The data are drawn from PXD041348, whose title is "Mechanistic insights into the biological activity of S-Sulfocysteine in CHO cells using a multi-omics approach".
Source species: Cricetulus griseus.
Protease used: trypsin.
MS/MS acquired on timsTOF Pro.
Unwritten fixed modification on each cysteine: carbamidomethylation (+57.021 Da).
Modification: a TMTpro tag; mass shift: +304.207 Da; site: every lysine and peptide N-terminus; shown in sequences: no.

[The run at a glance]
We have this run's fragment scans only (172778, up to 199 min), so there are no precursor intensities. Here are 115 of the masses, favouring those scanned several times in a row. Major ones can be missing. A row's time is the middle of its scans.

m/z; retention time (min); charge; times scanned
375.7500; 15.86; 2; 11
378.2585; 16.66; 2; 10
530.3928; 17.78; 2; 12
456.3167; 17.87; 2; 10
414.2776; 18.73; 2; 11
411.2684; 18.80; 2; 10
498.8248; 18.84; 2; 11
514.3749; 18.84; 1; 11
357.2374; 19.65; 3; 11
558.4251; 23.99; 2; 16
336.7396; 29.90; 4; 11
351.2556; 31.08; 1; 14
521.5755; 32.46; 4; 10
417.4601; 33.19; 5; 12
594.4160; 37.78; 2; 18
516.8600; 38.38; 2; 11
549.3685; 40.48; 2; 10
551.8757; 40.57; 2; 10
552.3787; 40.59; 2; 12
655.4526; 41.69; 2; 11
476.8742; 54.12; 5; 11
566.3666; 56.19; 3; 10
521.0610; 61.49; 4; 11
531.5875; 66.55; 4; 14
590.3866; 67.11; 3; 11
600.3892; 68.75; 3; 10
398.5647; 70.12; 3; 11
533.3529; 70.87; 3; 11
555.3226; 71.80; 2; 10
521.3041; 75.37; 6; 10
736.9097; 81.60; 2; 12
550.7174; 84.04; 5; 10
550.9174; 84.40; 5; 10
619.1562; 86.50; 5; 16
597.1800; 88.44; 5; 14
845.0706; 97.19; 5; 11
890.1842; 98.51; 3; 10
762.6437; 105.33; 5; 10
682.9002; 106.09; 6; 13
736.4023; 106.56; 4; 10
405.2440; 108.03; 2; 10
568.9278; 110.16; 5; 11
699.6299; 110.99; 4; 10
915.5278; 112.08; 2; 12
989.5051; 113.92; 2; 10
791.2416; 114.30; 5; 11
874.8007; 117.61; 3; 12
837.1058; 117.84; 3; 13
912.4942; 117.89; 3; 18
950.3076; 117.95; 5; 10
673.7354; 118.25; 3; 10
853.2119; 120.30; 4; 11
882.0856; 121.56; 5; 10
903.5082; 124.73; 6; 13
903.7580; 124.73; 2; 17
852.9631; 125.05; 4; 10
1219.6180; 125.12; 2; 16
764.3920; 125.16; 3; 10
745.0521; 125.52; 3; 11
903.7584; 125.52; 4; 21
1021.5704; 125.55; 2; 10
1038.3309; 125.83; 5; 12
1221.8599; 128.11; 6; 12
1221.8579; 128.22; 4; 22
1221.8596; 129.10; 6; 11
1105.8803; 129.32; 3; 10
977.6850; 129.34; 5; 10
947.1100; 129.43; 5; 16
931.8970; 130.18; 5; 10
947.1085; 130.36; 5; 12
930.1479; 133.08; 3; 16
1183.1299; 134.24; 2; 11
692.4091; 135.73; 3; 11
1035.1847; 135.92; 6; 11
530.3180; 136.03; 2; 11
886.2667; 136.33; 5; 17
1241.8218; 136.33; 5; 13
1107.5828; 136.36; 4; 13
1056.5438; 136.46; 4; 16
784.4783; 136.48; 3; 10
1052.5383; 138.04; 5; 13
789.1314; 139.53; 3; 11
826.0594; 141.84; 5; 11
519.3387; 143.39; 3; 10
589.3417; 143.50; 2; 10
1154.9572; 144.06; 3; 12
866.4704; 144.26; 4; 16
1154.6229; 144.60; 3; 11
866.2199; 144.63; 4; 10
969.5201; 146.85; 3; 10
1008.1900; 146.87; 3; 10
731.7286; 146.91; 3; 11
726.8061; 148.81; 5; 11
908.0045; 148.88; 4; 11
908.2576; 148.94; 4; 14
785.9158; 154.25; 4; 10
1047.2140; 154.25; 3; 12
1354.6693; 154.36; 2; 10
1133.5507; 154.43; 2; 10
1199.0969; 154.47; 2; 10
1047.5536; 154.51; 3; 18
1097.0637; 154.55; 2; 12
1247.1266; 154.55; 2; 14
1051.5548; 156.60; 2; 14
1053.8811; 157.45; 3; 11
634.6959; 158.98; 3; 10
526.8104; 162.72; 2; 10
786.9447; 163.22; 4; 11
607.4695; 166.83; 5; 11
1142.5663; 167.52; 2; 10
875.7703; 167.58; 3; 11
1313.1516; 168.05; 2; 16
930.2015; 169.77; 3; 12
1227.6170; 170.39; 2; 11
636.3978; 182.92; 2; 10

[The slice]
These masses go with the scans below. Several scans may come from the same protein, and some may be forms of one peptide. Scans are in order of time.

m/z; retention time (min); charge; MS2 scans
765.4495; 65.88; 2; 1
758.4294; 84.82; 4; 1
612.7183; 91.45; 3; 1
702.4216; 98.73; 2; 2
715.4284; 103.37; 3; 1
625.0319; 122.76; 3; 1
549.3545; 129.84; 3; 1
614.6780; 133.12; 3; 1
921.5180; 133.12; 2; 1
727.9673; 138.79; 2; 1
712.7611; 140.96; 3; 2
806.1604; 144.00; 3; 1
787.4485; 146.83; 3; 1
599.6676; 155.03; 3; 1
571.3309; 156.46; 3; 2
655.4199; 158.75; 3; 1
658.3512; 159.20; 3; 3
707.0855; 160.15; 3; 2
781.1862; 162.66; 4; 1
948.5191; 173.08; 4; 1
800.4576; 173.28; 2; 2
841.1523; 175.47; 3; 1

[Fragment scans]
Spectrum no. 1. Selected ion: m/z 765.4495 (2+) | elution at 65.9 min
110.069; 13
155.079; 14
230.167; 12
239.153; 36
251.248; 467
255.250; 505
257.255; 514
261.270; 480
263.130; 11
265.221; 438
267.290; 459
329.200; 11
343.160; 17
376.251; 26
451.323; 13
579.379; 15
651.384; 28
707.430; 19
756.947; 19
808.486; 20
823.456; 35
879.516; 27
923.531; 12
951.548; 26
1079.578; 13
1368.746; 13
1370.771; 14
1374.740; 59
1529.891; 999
ID: AFQATQQK
Chance of being right: 0.90
Source protein: Histone-lysine N-methyltransferase SETD7 (Setd7, A0A061IIR9)
Fragment ions: b1+ 376.251 | y1+ 451.323 | y2+ 579.379 | b3+ 651.384 | y3+ 707.430 | prec-NH3++ 756.947 | y4+ 808.486 | b5+ 823.456 | y5+ 879.516 | b7+ 1079.578 | prec+ 1529.891

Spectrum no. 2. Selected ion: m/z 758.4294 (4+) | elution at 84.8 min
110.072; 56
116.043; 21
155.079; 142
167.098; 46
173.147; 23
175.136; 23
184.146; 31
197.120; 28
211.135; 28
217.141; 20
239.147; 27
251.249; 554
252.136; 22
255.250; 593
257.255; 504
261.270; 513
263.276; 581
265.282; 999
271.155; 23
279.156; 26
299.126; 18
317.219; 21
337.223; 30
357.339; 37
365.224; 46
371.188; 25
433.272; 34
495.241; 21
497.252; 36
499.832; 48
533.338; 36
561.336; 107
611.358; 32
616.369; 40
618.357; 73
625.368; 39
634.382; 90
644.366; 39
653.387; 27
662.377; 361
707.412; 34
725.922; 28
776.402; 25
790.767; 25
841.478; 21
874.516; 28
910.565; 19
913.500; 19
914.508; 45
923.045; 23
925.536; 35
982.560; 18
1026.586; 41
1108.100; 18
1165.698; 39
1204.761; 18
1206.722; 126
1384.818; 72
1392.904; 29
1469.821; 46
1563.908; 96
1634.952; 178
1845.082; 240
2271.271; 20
ID: QQTPPGLCPLAGNSVHADKK
Chance of being right: 0.99
Source protein: Oligoribonuclease, mitochondrial (LOC100773485, A0A9J7GGM6)
Fragment ions: imm H 110.072 | int. PPG 252.136 | b1+ 433.272 | y3++ 499.832 | a2+ 533.338 | b2+ 561.336 | a3+ 634.382 | b3-H2O+ 644.366 | b3+ 662.377 | y11++ 874.516 | b6+ 913.500 | y12++ 923.045 | b7+ 1026.586 | y9+ 1563.908 | y10+ 1634.952 | y12+ 1845.082

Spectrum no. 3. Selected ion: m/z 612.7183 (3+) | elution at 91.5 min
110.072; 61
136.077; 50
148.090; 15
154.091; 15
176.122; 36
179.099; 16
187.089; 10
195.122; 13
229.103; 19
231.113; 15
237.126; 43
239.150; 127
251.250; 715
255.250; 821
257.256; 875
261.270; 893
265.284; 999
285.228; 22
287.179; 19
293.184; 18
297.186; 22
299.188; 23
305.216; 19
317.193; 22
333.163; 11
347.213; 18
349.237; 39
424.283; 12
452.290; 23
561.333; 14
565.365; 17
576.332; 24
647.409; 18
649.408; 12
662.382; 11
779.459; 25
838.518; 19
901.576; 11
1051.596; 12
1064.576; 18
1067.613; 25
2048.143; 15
ID: FLVDSSKK
Chance of being right: 0.90
Source protein: Glutathione peroxidase (Gpx8, A0A9J7JGT2)
Fragment ions: tag ion 305.216 | a1+ 424.283 | b1+ 452.290 | b2+ 565.365 | b4+ 779.459

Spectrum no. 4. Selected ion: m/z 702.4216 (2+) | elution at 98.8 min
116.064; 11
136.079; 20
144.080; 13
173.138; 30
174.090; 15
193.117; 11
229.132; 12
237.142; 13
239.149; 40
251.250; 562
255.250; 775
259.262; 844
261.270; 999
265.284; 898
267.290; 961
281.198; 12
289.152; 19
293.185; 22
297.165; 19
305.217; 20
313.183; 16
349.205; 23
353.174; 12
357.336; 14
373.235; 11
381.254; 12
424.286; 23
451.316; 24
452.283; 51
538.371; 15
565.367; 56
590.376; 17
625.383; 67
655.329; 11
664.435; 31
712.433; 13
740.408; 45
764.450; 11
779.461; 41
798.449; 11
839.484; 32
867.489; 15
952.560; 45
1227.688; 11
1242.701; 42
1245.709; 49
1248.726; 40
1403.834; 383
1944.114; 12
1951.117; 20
Against scan 3, this peptide measures about 432.30 Da lighter. Recurring here: that scan's b1+, b2+ and b4+.
ID: FLVDSSK
Chance of being right: 0.90
Source protein: Glutathione peroxidase (Gpx8, A0A9J7JGT2)
Fragment ions: a1+ 424.286 | y1+ 451.316 | b1+ 452.283 | b2+ 565.367 | y3+ 625.383 | b3+ 664.435 | y4+ 740.408 | b4+ 779.461 | y5+ 839.484 | y6+ 952.560 | prec+ 1403.834

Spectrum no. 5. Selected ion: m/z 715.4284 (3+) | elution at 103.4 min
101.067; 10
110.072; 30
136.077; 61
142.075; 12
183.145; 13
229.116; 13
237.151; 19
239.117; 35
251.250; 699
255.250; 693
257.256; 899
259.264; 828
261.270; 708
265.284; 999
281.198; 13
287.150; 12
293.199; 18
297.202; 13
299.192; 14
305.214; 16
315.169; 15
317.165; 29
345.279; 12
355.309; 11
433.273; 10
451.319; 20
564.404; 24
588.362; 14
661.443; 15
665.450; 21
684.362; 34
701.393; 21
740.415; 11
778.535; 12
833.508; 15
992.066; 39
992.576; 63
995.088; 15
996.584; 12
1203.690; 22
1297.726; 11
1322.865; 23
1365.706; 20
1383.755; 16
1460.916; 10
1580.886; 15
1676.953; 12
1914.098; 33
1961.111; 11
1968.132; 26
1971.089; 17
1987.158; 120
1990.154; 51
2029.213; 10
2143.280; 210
ID: YTDKSYLTLK
Chance of being right: 0.90
Source protein: Glutathione peroxidase (Gpx8, A0A9J7JGT2)
Fragment ions: imm Y 136.077 | tag ion 305.214 | y1+ 451.319 | y2+ 564.404 | y3+ 665.450 | b3+ 684.362 | b7++ 740.415 | y4+ 778.535 | b5+ 1203.690 | y7+ 1460.916 | b8+ 1580.886 | b9-NH3+ 1676.953

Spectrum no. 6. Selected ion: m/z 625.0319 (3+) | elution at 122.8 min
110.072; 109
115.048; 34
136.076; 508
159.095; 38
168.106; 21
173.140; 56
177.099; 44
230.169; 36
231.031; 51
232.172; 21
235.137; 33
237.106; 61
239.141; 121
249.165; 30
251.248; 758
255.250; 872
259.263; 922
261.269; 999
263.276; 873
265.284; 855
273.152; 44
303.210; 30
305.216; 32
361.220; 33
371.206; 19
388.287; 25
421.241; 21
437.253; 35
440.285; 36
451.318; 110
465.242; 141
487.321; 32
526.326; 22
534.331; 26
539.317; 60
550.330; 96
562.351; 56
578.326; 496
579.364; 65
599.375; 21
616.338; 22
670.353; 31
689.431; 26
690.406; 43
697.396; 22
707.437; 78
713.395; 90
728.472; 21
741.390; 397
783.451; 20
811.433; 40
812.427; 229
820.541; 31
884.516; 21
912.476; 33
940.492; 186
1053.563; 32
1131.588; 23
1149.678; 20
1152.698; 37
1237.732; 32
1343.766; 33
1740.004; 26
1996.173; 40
ID: CLYAQLLQQK
Chance of being right: 0.99
Source protein: Ecdysoneless cell cycle regulator (Ecd, G3I2P4)
Fragment ions: imm Y 136.076 | tag ion 305.216 | a1+ 437.253 | y1+ 451.318 | b1+ 465.242 | a2+ 550.330 | y2-NH3+ 562.351 | b2+ 578.326 | y3-NH3+ 690.406 | y3+ 707.437 | a3+ 713.395 | b3+ 741.390 | b4+ 812.427 | b5+ 940.492 | b6+ 1053.563

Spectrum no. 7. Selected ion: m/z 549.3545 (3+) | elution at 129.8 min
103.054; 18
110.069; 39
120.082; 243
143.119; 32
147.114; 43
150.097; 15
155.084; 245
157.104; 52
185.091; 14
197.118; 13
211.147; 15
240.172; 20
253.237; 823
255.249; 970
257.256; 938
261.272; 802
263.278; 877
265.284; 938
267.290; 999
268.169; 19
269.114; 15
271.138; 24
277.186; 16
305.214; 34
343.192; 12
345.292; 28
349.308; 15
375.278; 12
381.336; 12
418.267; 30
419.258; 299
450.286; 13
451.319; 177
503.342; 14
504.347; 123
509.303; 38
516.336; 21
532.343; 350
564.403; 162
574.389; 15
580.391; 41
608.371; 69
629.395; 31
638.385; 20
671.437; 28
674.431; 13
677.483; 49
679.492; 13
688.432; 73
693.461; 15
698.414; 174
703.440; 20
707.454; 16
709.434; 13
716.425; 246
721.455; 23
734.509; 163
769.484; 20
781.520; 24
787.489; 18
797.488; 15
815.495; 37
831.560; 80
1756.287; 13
ID: NLPSVPGLLK
Chance of being right: 0.99
Source protein: Amine oxidase (LOC100760815, A0A9J7GLQ8)
Fragment ions: tag ion 305.214 | b1+ 419.258 | y1+ 451.319 | a2+ 504.347 | b2+ 532.343 | y2+ 564.403 | b3+ 629.395 | y3+ 677.483 | a4+ 688.432 | b4-H2O+ 698.414 | b4+ 716.425 | y4+ 734.509 | b5-H2O+ 797.488 | b5+ 815.495 | y5+ 831.560

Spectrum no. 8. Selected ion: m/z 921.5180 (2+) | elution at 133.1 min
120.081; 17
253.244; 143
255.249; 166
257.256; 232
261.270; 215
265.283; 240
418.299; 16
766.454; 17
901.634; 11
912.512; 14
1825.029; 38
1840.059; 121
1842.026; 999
ID: INSFYSFEVK
Chance of being right: 0.60
Other contenders: something else (prob. 0.40)
Source protein: Glutathione peroxidase (Gpx8, A0A9J7JGT2), if the peptide is right
Fragment ions: imm F 120.081 | b1+ 418.299 | b4+ 766.454 | prec-H2O++ 912.512 | prec+ 1842.026

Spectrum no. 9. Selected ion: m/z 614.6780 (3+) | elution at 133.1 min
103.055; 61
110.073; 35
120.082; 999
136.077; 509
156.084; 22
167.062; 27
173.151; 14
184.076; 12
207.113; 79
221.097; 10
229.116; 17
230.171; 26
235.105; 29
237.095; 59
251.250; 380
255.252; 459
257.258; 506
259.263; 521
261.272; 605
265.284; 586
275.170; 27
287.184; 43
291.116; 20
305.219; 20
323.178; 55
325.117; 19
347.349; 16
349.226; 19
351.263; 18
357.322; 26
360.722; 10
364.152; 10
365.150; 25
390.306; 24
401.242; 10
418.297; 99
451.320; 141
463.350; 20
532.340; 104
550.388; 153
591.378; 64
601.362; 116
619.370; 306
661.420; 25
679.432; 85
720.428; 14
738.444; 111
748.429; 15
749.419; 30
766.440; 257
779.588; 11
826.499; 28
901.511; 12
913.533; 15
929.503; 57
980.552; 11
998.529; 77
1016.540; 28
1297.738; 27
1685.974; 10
ID: INSFYSFEVK
Chance of being right: 0.99
Source protein: Glutathione peroxidase (Gpx8, A0A9J7JGT2)
Fragment ions: imm F 120.082 | imm Y 136.077 | int. EV 229.116 | int. SFE 364.152 | a1+ 390.306 | b1+ 418.297 | y1+ 451.320 | b2+ 532.340 | y2+ 550.388 | a3+ 591.378 | b3-H2O+ 601.362 | b3+ 619.370 | y3-H2O+ 661.420 | y3+ 679.432 | a4+ 738.444 | b4-H2O+ 748.429 | b4-NH3+ 749.419 | b4+ 766.440 | y4+ 826.499 | a5+ 901.511 | y5+ 913.533 | b5+ 929.503 | b6-H2O+ 998.529 | b6+ 1016.540

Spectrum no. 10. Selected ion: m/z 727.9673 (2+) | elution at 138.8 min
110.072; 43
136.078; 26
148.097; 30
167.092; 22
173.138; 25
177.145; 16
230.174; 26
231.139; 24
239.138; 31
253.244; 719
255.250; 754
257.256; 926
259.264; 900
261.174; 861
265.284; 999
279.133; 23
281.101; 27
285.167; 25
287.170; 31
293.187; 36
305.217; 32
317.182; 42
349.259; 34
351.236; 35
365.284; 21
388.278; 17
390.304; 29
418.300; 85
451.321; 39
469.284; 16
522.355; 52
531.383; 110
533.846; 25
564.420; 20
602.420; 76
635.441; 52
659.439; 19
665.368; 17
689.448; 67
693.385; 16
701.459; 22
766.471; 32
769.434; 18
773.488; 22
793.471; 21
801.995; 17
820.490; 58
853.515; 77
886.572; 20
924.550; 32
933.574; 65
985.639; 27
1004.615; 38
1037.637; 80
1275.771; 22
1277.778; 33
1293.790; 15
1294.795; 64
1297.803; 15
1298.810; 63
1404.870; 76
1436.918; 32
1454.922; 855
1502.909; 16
ID: LLASMLAK
Chance of being right: 0.90
Source protein: Phosphoribosyl pyrophosphate synthetase-associated protein 1 (Prpsap1, A0A8C2QCU3)
Fragment ions: tag ion 305.217 | a1+ 390.304 | b1+ 418.300 | y1+ 451.321 | y2+ 522.355 | b2+ 531.383 | b3+ 602.420 | y3+ 635.441 | b4+ 689.448 | y4+ 766.471 | b5+ 820.490 | y5+ 853.515 | y6+ 924.550 | b6+ 933.574 | b7+ 1004.615 | y7+ 1037.637 | prec+ 1454.922

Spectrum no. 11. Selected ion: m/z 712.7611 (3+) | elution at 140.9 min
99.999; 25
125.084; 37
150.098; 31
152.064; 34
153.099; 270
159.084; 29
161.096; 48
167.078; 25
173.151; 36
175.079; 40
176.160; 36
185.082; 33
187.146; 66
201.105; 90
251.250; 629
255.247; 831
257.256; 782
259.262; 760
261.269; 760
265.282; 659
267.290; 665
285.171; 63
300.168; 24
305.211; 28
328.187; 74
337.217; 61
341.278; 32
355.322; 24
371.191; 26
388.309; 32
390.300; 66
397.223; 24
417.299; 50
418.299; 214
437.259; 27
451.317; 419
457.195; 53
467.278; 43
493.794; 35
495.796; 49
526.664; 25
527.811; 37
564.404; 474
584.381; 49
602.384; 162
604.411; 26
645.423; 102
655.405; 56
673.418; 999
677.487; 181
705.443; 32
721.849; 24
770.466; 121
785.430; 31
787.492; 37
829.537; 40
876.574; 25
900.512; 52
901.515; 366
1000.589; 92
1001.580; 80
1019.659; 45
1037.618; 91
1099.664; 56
ID: LPSAPMVVGDSTILK
Chance of being right: 0.99
Source protein: Peptide-N(4)-(N-acetyl-beta-glucosaminyl)asparagine amidase (Ngly1, A0A8C2MAV6)
Fragment ions: int. VVGD 371.191 | a1+ 390.300 | b1+ 418.299 | y1+ 451.317 | y2+ 564.404 | b3-H2O+ 584.381 | b3+ 602.384 | a4+ 645.423 | b4-H2O+ 655.405 | b4+ 673.418 | y3+ 677.487 | b5+ 770.466 | b6+ 901.515 | b7+ 1000.589 | y7+ 1037.618 | b8+ 1099.664

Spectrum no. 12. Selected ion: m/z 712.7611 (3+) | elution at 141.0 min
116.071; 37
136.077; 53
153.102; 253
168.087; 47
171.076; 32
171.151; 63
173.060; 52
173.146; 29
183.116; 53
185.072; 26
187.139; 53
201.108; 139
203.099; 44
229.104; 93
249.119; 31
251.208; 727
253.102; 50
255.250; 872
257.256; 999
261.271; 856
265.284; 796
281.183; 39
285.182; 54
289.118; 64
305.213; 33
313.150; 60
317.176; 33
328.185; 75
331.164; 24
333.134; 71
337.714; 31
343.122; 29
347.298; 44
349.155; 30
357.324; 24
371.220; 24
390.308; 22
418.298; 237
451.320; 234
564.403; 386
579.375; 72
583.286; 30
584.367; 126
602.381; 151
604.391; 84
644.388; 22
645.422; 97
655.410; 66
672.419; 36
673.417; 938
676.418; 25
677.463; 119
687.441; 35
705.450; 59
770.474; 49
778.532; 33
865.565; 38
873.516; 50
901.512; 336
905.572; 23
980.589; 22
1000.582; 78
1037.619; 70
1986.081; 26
Same precursor as scan 11 and at about the same time. The peaks in common include scan 11's b3+, b4+, b5+, b6+, b7+, y1+, y2+ and y7+.
ID: LPSAPMVVGDSTILK
Chance of being right: 0.99
Source protein: Peptide-N(4)-(N-acetyl-beta-glucosaminyl)asparagine amidase (Ngly1, A0A8C2MAV6)
Fragment ions: tag ion 305.213 | a1+ 390.308 | b1+ 418.298 | y1+ 451.320 | y2+ 564.403 | int. PSAPMV 583.286 | b3-H2O+ 584.367 | b3+ 602.381 | a4+ 645.422 | b4-H2O+ 655.410 | b4+ 673.417 | b5+ 770.474 | y4+ 778.532 | y5+ 865.565 | a6+ 873.516 | b6+ 901.512 | y6+ 980.589 | b7+ 1000.582 | y7+ 1037.619

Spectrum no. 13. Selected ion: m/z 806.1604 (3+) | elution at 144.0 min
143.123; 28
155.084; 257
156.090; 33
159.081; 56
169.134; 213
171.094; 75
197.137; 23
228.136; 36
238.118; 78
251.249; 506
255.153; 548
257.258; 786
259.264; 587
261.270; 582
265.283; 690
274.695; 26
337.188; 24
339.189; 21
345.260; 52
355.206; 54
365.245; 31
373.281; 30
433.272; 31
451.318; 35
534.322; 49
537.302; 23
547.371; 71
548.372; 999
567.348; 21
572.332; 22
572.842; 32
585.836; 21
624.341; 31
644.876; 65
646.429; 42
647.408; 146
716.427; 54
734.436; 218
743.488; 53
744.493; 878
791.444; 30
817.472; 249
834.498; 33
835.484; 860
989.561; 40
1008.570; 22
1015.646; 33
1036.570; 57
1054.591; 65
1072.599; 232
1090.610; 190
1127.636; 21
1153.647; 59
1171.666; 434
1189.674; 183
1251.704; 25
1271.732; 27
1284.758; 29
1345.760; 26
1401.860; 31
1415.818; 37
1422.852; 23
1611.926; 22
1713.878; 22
ID: QTLSTPGTVVLGTIPVPK
Chance of being right: 0.99
Source protein: Nucleoside-triphosphatase C1orf57 (Ntpcr, G3GWZ6)
Fragment ions: b1+ 433.272 | y1+ 451.318 | b2+ 534.322 | y2+ 548.372 | int. PGTVVL 567.348 | b3+ 647.408 | b4-H2O+ 716.427 | b4+ 734.436 | y4+ 744.493 | b5-H2O+ 817.472 | b5+ 835.484 | b7+ 989.561 | y7+ 1015.646 | b8-H2O+ 1072.599 | b8+ 1090.610 | b9-H2O+ 1171.666 | b9+ 1189.674

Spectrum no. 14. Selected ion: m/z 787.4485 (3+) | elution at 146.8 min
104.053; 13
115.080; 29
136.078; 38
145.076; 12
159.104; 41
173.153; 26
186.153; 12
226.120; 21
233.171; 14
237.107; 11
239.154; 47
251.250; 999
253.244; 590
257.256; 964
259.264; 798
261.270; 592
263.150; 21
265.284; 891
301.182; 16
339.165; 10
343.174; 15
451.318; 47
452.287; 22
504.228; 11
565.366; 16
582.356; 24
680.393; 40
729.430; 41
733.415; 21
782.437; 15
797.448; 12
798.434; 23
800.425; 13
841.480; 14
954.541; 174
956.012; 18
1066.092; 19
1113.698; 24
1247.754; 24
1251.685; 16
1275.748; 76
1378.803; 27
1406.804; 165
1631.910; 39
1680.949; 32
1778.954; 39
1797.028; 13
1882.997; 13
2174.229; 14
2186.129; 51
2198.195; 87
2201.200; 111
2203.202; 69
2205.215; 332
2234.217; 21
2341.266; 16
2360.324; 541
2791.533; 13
ID: FLDKYMPQFMK
Chance of being right: 0.90
Source protein: Oligoribonuclease, mitochondrial (LOC100773485, A0A9J7GGM6)
Fragment ions: imm M 104.053 | imm Y 136.078 | y1+ 451.318 | b1+ 452.287 | b2+ 565.366 | y2+ 582.356 | b3+ 680.393 | y3+ 729.430 | y5+ 954.541 | b5+ 1275.748 | a6+ 1378.803 | b6+ 1406.804 | b8+ 1631.910 | y8+ 1680.949 | b9+ 1778.954 | prec+ 2360.324

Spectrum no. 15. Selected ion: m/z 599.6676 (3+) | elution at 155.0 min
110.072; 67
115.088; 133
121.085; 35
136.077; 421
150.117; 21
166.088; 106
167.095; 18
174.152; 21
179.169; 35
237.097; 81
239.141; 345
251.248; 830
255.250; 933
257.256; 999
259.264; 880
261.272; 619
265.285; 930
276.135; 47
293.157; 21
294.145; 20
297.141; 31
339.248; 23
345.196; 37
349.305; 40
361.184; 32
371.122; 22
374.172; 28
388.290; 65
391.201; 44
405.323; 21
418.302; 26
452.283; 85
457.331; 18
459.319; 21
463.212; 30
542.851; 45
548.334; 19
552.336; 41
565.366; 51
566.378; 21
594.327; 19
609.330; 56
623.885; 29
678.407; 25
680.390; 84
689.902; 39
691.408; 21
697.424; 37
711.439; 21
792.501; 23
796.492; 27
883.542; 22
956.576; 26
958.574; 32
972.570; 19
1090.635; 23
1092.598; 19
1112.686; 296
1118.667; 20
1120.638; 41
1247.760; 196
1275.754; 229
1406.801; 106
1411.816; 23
Against scan 14, this peptide measures about 563.34 Da lighter. Recurring here: that scan's b1+, b2+, b3+, b5+ and b6+. Shifted by that mass: that scan's y3+ to 166.088 (y1+ here), y5+ to 391.201 (y3+ here).
ID: FLDKYMPQF
Chance of being right: 0.99
Source protein: Oligoribonuclease, mitochondrial (LOC100773485, A0A9J7GGM6)
Fragment ions: imm Y 136.077 | y1+ 166.088 | y2-H2O+ 276.135 | y2+ 294.145 | y3-NH3+ 374.172 | y3+ 391.201 | b1+ 452.283 | b4-NH3++ 548.334 | b2+ 565.366 | b3+ 680.390 | b4+ 1112.686 | a5+ 1247.760 | b5+ 1275.754 | b6+ 1406.801

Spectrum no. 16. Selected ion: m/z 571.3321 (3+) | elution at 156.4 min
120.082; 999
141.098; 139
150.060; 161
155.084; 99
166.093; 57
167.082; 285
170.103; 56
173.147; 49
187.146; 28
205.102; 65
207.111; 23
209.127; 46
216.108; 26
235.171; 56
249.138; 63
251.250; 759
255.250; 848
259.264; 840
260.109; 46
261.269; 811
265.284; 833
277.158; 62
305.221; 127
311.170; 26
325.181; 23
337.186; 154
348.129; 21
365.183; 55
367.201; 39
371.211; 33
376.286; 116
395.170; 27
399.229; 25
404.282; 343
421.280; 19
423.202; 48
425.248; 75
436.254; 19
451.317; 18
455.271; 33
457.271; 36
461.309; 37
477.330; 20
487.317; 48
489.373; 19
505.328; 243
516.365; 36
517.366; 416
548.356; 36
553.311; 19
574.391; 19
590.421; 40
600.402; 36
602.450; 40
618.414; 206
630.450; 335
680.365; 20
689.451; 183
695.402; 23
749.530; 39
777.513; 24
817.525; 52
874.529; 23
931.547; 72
ID: unknown

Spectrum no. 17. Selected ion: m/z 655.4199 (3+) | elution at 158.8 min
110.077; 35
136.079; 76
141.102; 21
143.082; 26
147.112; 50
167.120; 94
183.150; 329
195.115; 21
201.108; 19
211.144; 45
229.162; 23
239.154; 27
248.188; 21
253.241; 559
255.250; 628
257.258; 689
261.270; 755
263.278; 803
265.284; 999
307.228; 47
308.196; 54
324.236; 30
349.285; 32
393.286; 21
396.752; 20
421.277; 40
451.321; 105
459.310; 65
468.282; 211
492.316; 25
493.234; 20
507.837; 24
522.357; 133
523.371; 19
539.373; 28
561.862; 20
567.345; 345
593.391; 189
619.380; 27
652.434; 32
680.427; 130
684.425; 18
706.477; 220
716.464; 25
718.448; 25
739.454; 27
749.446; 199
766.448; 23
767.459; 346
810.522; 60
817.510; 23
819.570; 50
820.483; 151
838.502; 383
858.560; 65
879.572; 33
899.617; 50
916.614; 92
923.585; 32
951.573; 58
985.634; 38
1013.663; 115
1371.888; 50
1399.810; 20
ID: YVISAIPPILAAK
Chance of being right: 0.99
Source protein: Amine oxidase (LOC100760815, A0A9J7GLQ8)
Fragment ions: int. IPP 308.196 | int. IPPI 421.277 | y1+ 451.321 | b1+ 468.282 | int. PPILA 492.316 | y2+ 522.357 | b2+ 567.345 | y3+ 593.391 | a3+ 652.434 | b3+ 680.427 | y4+ 706.477 | b4-H2O+ 749.446 | b4+ 767.459 | y5+ 819.570 | b5-H2O+ 820.483 | b5+ 838.502 | y6+ 916.614 | a6+ 923.585 | b6+ 951.573 | y7+ 1013.663

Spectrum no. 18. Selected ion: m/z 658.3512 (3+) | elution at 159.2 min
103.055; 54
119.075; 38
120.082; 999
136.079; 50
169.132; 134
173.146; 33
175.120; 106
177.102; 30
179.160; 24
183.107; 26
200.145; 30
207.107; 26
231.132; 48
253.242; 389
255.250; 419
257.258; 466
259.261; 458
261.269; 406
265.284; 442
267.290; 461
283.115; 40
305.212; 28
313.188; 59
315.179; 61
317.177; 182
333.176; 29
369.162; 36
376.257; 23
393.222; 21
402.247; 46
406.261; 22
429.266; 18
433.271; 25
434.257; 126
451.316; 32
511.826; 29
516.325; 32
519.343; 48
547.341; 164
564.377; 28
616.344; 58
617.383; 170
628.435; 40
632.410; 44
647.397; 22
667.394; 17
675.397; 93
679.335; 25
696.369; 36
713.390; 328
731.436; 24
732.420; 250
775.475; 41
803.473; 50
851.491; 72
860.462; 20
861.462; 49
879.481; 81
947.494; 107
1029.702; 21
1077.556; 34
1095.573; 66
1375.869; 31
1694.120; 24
ID: EIQGFFSFPVDNLR
Chance of being right: 0.99
Source protein: Phosphoribosyl pyrophosphate synthetase-associated protein 1 (Prpsap1, A0A8C2QCU3)
Fragment ions: imm F 120.082 | y1+ 175.120 | tag ion 305.212 | y3+ 402.247 | a1+ 406.261 | b1+ 434.257 | a2+ 519.343 | b2+ 547.341 | y5+ 616.344 | a3+ 647.397 | b3+ 675.397 | y6-NH3+ 696.369 | y6+ 713.390 | b4+ 732.420 | a5+ 851.491 | y7+ 860.462 | b5-H2O+ 861.462 | b5+ 879.481 | y8+ 947.494 | y9-NH3+ 1077.556 | b7-H2O+ 1095.573

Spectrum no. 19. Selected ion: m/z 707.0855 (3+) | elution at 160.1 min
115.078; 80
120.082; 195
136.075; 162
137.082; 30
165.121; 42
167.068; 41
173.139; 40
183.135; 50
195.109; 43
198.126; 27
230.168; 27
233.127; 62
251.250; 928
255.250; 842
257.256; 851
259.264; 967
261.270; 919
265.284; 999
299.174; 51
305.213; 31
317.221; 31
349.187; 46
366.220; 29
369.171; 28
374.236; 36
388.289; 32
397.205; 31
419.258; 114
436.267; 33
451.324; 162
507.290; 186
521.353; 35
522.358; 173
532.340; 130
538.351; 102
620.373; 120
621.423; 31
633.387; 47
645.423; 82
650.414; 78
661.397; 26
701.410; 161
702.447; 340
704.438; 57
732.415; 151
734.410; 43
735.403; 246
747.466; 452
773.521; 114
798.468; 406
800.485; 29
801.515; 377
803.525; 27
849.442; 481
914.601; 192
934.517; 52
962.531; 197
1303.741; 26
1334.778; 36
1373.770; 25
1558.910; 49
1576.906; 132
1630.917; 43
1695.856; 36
ID: NIIGVIPYFPYSK
Chance of being right: 0.99
Source protein: Phosphoribosyl pyrophosphate synthetase-associated protein 1 (Prpsap1, A0A8C2QCU3)
Fragment ions: imm F 120.082 | imm Y 136.075 | tag ion 305.213 | b1+ 419.258 | y1+ 451.324 | b2+ 532.340 | y2+ 538.351 | b3+ 645.423 | y3+ 701.410 | b4+ 702.447 | a5+ 773.521 | y4+ 798.468 | b5+ 801.515 | b6+ 914.601

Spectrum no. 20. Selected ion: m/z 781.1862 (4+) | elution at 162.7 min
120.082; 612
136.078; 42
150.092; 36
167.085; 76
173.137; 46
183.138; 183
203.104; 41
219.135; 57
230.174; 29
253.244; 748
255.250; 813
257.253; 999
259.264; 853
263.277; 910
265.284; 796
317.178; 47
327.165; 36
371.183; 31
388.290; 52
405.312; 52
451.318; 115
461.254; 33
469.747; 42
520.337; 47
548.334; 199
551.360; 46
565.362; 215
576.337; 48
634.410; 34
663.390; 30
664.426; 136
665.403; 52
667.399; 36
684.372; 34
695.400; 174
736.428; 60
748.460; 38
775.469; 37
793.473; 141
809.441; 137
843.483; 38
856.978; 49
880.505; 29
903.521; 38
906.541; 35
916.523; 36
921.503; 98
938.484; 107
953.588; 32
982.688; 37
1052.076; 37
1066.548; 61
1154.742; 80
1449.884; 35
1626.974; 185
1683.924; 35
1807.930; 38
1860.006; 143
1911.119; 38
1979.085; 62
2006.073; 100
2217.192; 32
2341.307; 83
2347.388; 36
ID: FVGGAGQVSEQMMDLLGDKVK
Chance of being right: 0.90
Source protein: Amine oxidase (LOC100760815, A0A9J7GLQ8)
Fragment ions: imm F 120.082 | y1+ 451.318 | b2+ 551.360 | y6++ 634.410 | b4+ 665.403 | b5+ 736.428 | y8++ 748.460 | b7+ 921.503 | y3+ 982.688 | y5+ 1154.742 | y9+ 1626.974
Looks chimeric with: ATAFNEQVDKFFPLIEVNK (4+, m/z 781.45): b3+ 548.334 | y2+ 565.362 | y3+ 664.426 | b4+ 695.400 | y4+ 793.473 | b5+ 809.441 | b6+ 938.484 | b7+ 1066.548 | b11+ 1860.006

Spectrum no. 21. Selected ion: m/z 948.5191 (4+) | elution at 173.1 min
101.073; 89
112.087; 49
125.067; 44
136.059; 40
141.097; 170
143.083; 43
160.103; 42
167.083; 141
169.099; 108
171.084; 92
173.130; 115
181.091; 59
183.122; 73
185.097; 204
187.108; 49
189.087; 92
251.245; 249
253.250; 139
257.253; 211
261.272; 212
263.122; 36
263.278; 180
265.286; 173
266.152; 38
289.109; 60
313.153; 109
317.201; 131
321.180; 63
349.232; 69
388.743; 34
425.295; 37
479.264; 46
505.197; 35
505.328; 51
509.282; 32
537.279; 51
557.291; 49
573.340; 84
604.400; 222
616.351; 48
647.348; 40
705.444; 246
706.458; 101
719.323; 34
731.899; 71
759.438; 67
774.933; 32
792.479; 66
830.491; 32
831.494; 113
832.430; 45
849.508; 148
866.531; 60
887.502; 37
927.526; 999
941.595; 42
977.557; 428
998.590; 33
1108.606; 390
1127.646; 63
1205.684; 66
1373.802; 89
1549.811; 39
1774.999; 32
ID: SLVTSGQMPSVASILSTSVQSELGSIPASVISTPR
Chance of being right: 0.90
Source protein: Amine oxidase (LOC100760815, A0A9J7GLQ8)
Fragment ions: imm R-NH3 112.087 | int. PA 169.099 | int. SV 187.108 | int. TS 189.087 | b2+ 505.328 | y5+ 573.340 | b3+ 604.400 | b4+ 705.444 | y7+ 759.438 | b5+ 792.479 | b6-H2O+ 831.494 | b6+ 849.508 | y9+ 927.526 | b7+ 977.557 | b8+ 1108.606 | y11+ 1127.646 | b13+ 1549.811

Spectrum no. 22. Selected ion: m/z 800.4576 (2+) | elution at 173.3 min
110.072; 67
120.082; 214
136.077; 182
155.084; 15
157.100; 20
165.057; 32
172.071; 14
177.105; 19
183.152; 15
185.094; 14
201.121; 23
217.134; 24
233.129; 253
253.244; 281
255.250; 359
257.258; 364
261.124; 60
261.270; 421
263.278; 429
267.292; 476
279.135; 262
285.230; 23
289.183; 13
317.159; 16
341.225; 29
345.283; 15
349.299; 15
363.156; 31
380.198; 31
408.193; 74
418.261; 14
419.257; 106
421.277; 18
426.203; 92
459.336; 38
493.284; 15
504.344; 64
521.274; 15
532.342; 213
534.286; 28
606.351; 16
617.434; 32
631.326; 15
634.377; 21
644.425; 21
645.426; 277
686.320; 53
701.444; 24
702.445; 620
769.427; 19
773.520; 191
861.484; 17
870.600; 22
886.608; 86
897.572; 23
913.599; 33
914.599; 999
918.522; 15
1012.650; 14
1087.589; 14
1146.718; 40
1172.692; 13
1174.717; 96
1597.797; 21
Relative to scan 19, this peptide measures about 519.33 Da lighter. Recurring here: that scan's b1+, b2+, b3+, b4+ and b6+. Moved by the same mass: that scan's y4+ to 279.135 (y2+ here).
ID: NIIGVIPYFPY
Chance of being right: 0.99
Source protein: Phosphoribosyl pyrophosphate synthetase-associated protein 1 (Prpsap1, A0A8C2QCU3)
Fragment ions: imm F 120.082 | imm Y 136.077 | y2-H2O+ 261.124 | y2+ 279.135 | y3-H2O+ 408.193 | b1+ 419.257 | y3+ 426.203 | a2+ 504.344 | int. IPYF 521.274 | b2+ 532.342 | a3+ 617.434 | b3+ 645.426 | y5+ 686.320 | b4+ 702.445 | a6+ 886.608 | b6-NH3+ 897.572 | b6+ 914.599 | a8+ 1146.718 | b8+ 1174.717

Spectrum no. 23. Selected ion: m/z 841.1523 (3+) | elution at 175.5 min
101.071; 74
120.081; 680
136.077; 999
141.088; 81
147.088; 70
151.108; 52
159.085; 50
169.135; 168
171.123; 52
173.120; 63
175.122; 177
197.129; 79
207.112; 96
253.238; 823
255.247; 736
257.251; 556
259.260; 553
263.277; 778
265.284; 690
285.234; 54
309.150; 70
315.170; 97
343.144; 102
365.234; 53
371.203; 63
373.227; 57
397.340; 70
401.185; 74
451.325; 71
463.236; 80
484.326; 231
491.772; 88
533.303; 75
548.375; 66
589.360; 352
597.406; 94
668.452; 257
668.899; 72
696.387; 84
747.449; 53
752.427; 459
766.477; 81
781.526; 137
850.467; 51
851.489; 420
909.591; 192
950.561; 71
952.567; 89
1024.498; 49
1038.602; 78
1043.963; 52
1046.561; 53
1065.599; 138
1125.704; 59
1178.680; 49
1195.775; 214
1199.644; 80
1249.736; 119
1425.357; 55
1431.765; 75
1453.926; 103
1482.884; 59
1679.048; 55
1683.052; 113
ID: VGQYVVDLASFEQLALPVLR
Chance of being right: 0.99
Source protein: Nucleoside-triphosphatase C1orf57 (Ntpcr, G3GWZ6)
Fragment ions: imm Q 101.071 | imm F 120.081 | imm Y 136.077 | y1+ 175.122 | y4+ 484.326 | b3+ 589.360 | y5+ 597.406 | y6+ 668.452 | b4+ 752.427 | y7+ 781.526 | b5+ 851.489 | y8+ 909.591 | b6+ 950.561 | b7+ 1065.599 | b8+ 1178.680 | b9+ 1249.736

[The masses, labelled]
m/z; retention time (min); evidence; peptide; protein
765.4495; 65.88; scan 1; AFQATQQK; Setd7
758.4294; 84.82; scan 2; QQTPPGLCPLAGNSVHADKK; Oligoribonuclease, mitochondrial (A0A9J7GGM6)
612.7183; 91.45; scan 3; FLVDSSKK; Gpx8
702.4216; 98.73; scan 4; FLVDSSK; Gpx8
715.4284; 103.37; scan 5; YTDKSYLTLK; Gpx8
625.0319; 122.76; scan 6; CLYAQLLQQK; Ecd
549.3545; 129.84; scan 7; NLPSVPGLLK; Amine oxidase (A0A9J7GLQ8)
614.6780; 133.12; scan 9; INSFYSFEVK; Gpx8
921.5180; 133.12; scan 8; INSFYSFEVK (uncertain); Gpx8, if the peptide is right
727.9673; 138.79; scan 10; LLASMLAK; Prpsap1
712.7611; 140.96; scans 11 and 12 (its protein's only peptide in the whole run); LPSAPMVVGDSTILK; Ngly1 (rests on one peptide)
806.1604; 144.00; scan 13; QTLSTPGTVVLGTIPVPK; Ntpcr
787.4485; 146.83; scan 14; FLDKYMPQFMK; Oligoribonuclease, mitochondrial (A0A9J7GGM6)
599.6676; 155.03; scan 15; FLDKYMPQF; Oligoribonuclease, mitochondrial (A0A9J7GGM6)
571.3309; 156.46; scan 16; unknown; -
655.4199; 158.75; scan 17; YVISAIPPILAAK; Amine oxidase (A0A9J7GLQ8)
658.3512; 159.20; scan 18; EIQGFFSFPVDNLR; Prpsap1
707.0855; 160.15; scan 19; NIIGVIPYFPYSK; Prpsap1
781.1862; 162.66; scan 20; FVGGAGQVSEQMMDLLGDKVK; Amine oxidase (A0A9J7GLQ8)
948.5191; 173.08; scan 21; SLVTSGQMPSVASILSTSVQSELGSIPASVISTPR; Amine oxidase (A0A9J7GLQ8)
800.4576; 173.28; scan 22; NIIGVIPYFPY; Prpsap1
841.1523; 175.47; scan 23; VGQYVVDLASFEQLALPVLR; Ntpcr

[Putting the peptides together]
- Scans 2, 14 and 15: 3 peptides of Oligoribonuclease, mitochondrial (LOC100773485, A0A9J7GGM6). These scans cover residues 152-182 of its 282 residues.
- Scans 3, 4, 5 and 9: 4 peptides of Glutathione peroxidase (Gpx8, A0A9J7JGT2). These scans cover residues 44-53, 82-91 and 154-161 of its 210 residues. Scan 8 may belong here too.
- Scans 7, 17, 20 and 21: 4 peptides of Amine oxidase (LOC100760815, A0A9J7GLQ8). These scans cover residues 152-186, 595-615, 644-656 and 870-879 of its 903 residues.
- Scans 10, 18, 19 and 22: 4 peptides of Phosphoribosyl pyrophosphate synthetase-associated protein 1 (Prpsap1, A0A8C2QCU3). These scans cover residues 120-132, 146-153 and 168-181 of its 385 residues.
- Scans 13 and 23: 2 peptides of Nucleoside-triphosphatase C1orf57 (Ntpcr, G3GWZ6). These scans cover residues 78-97 and 131-148 of its 190 residues.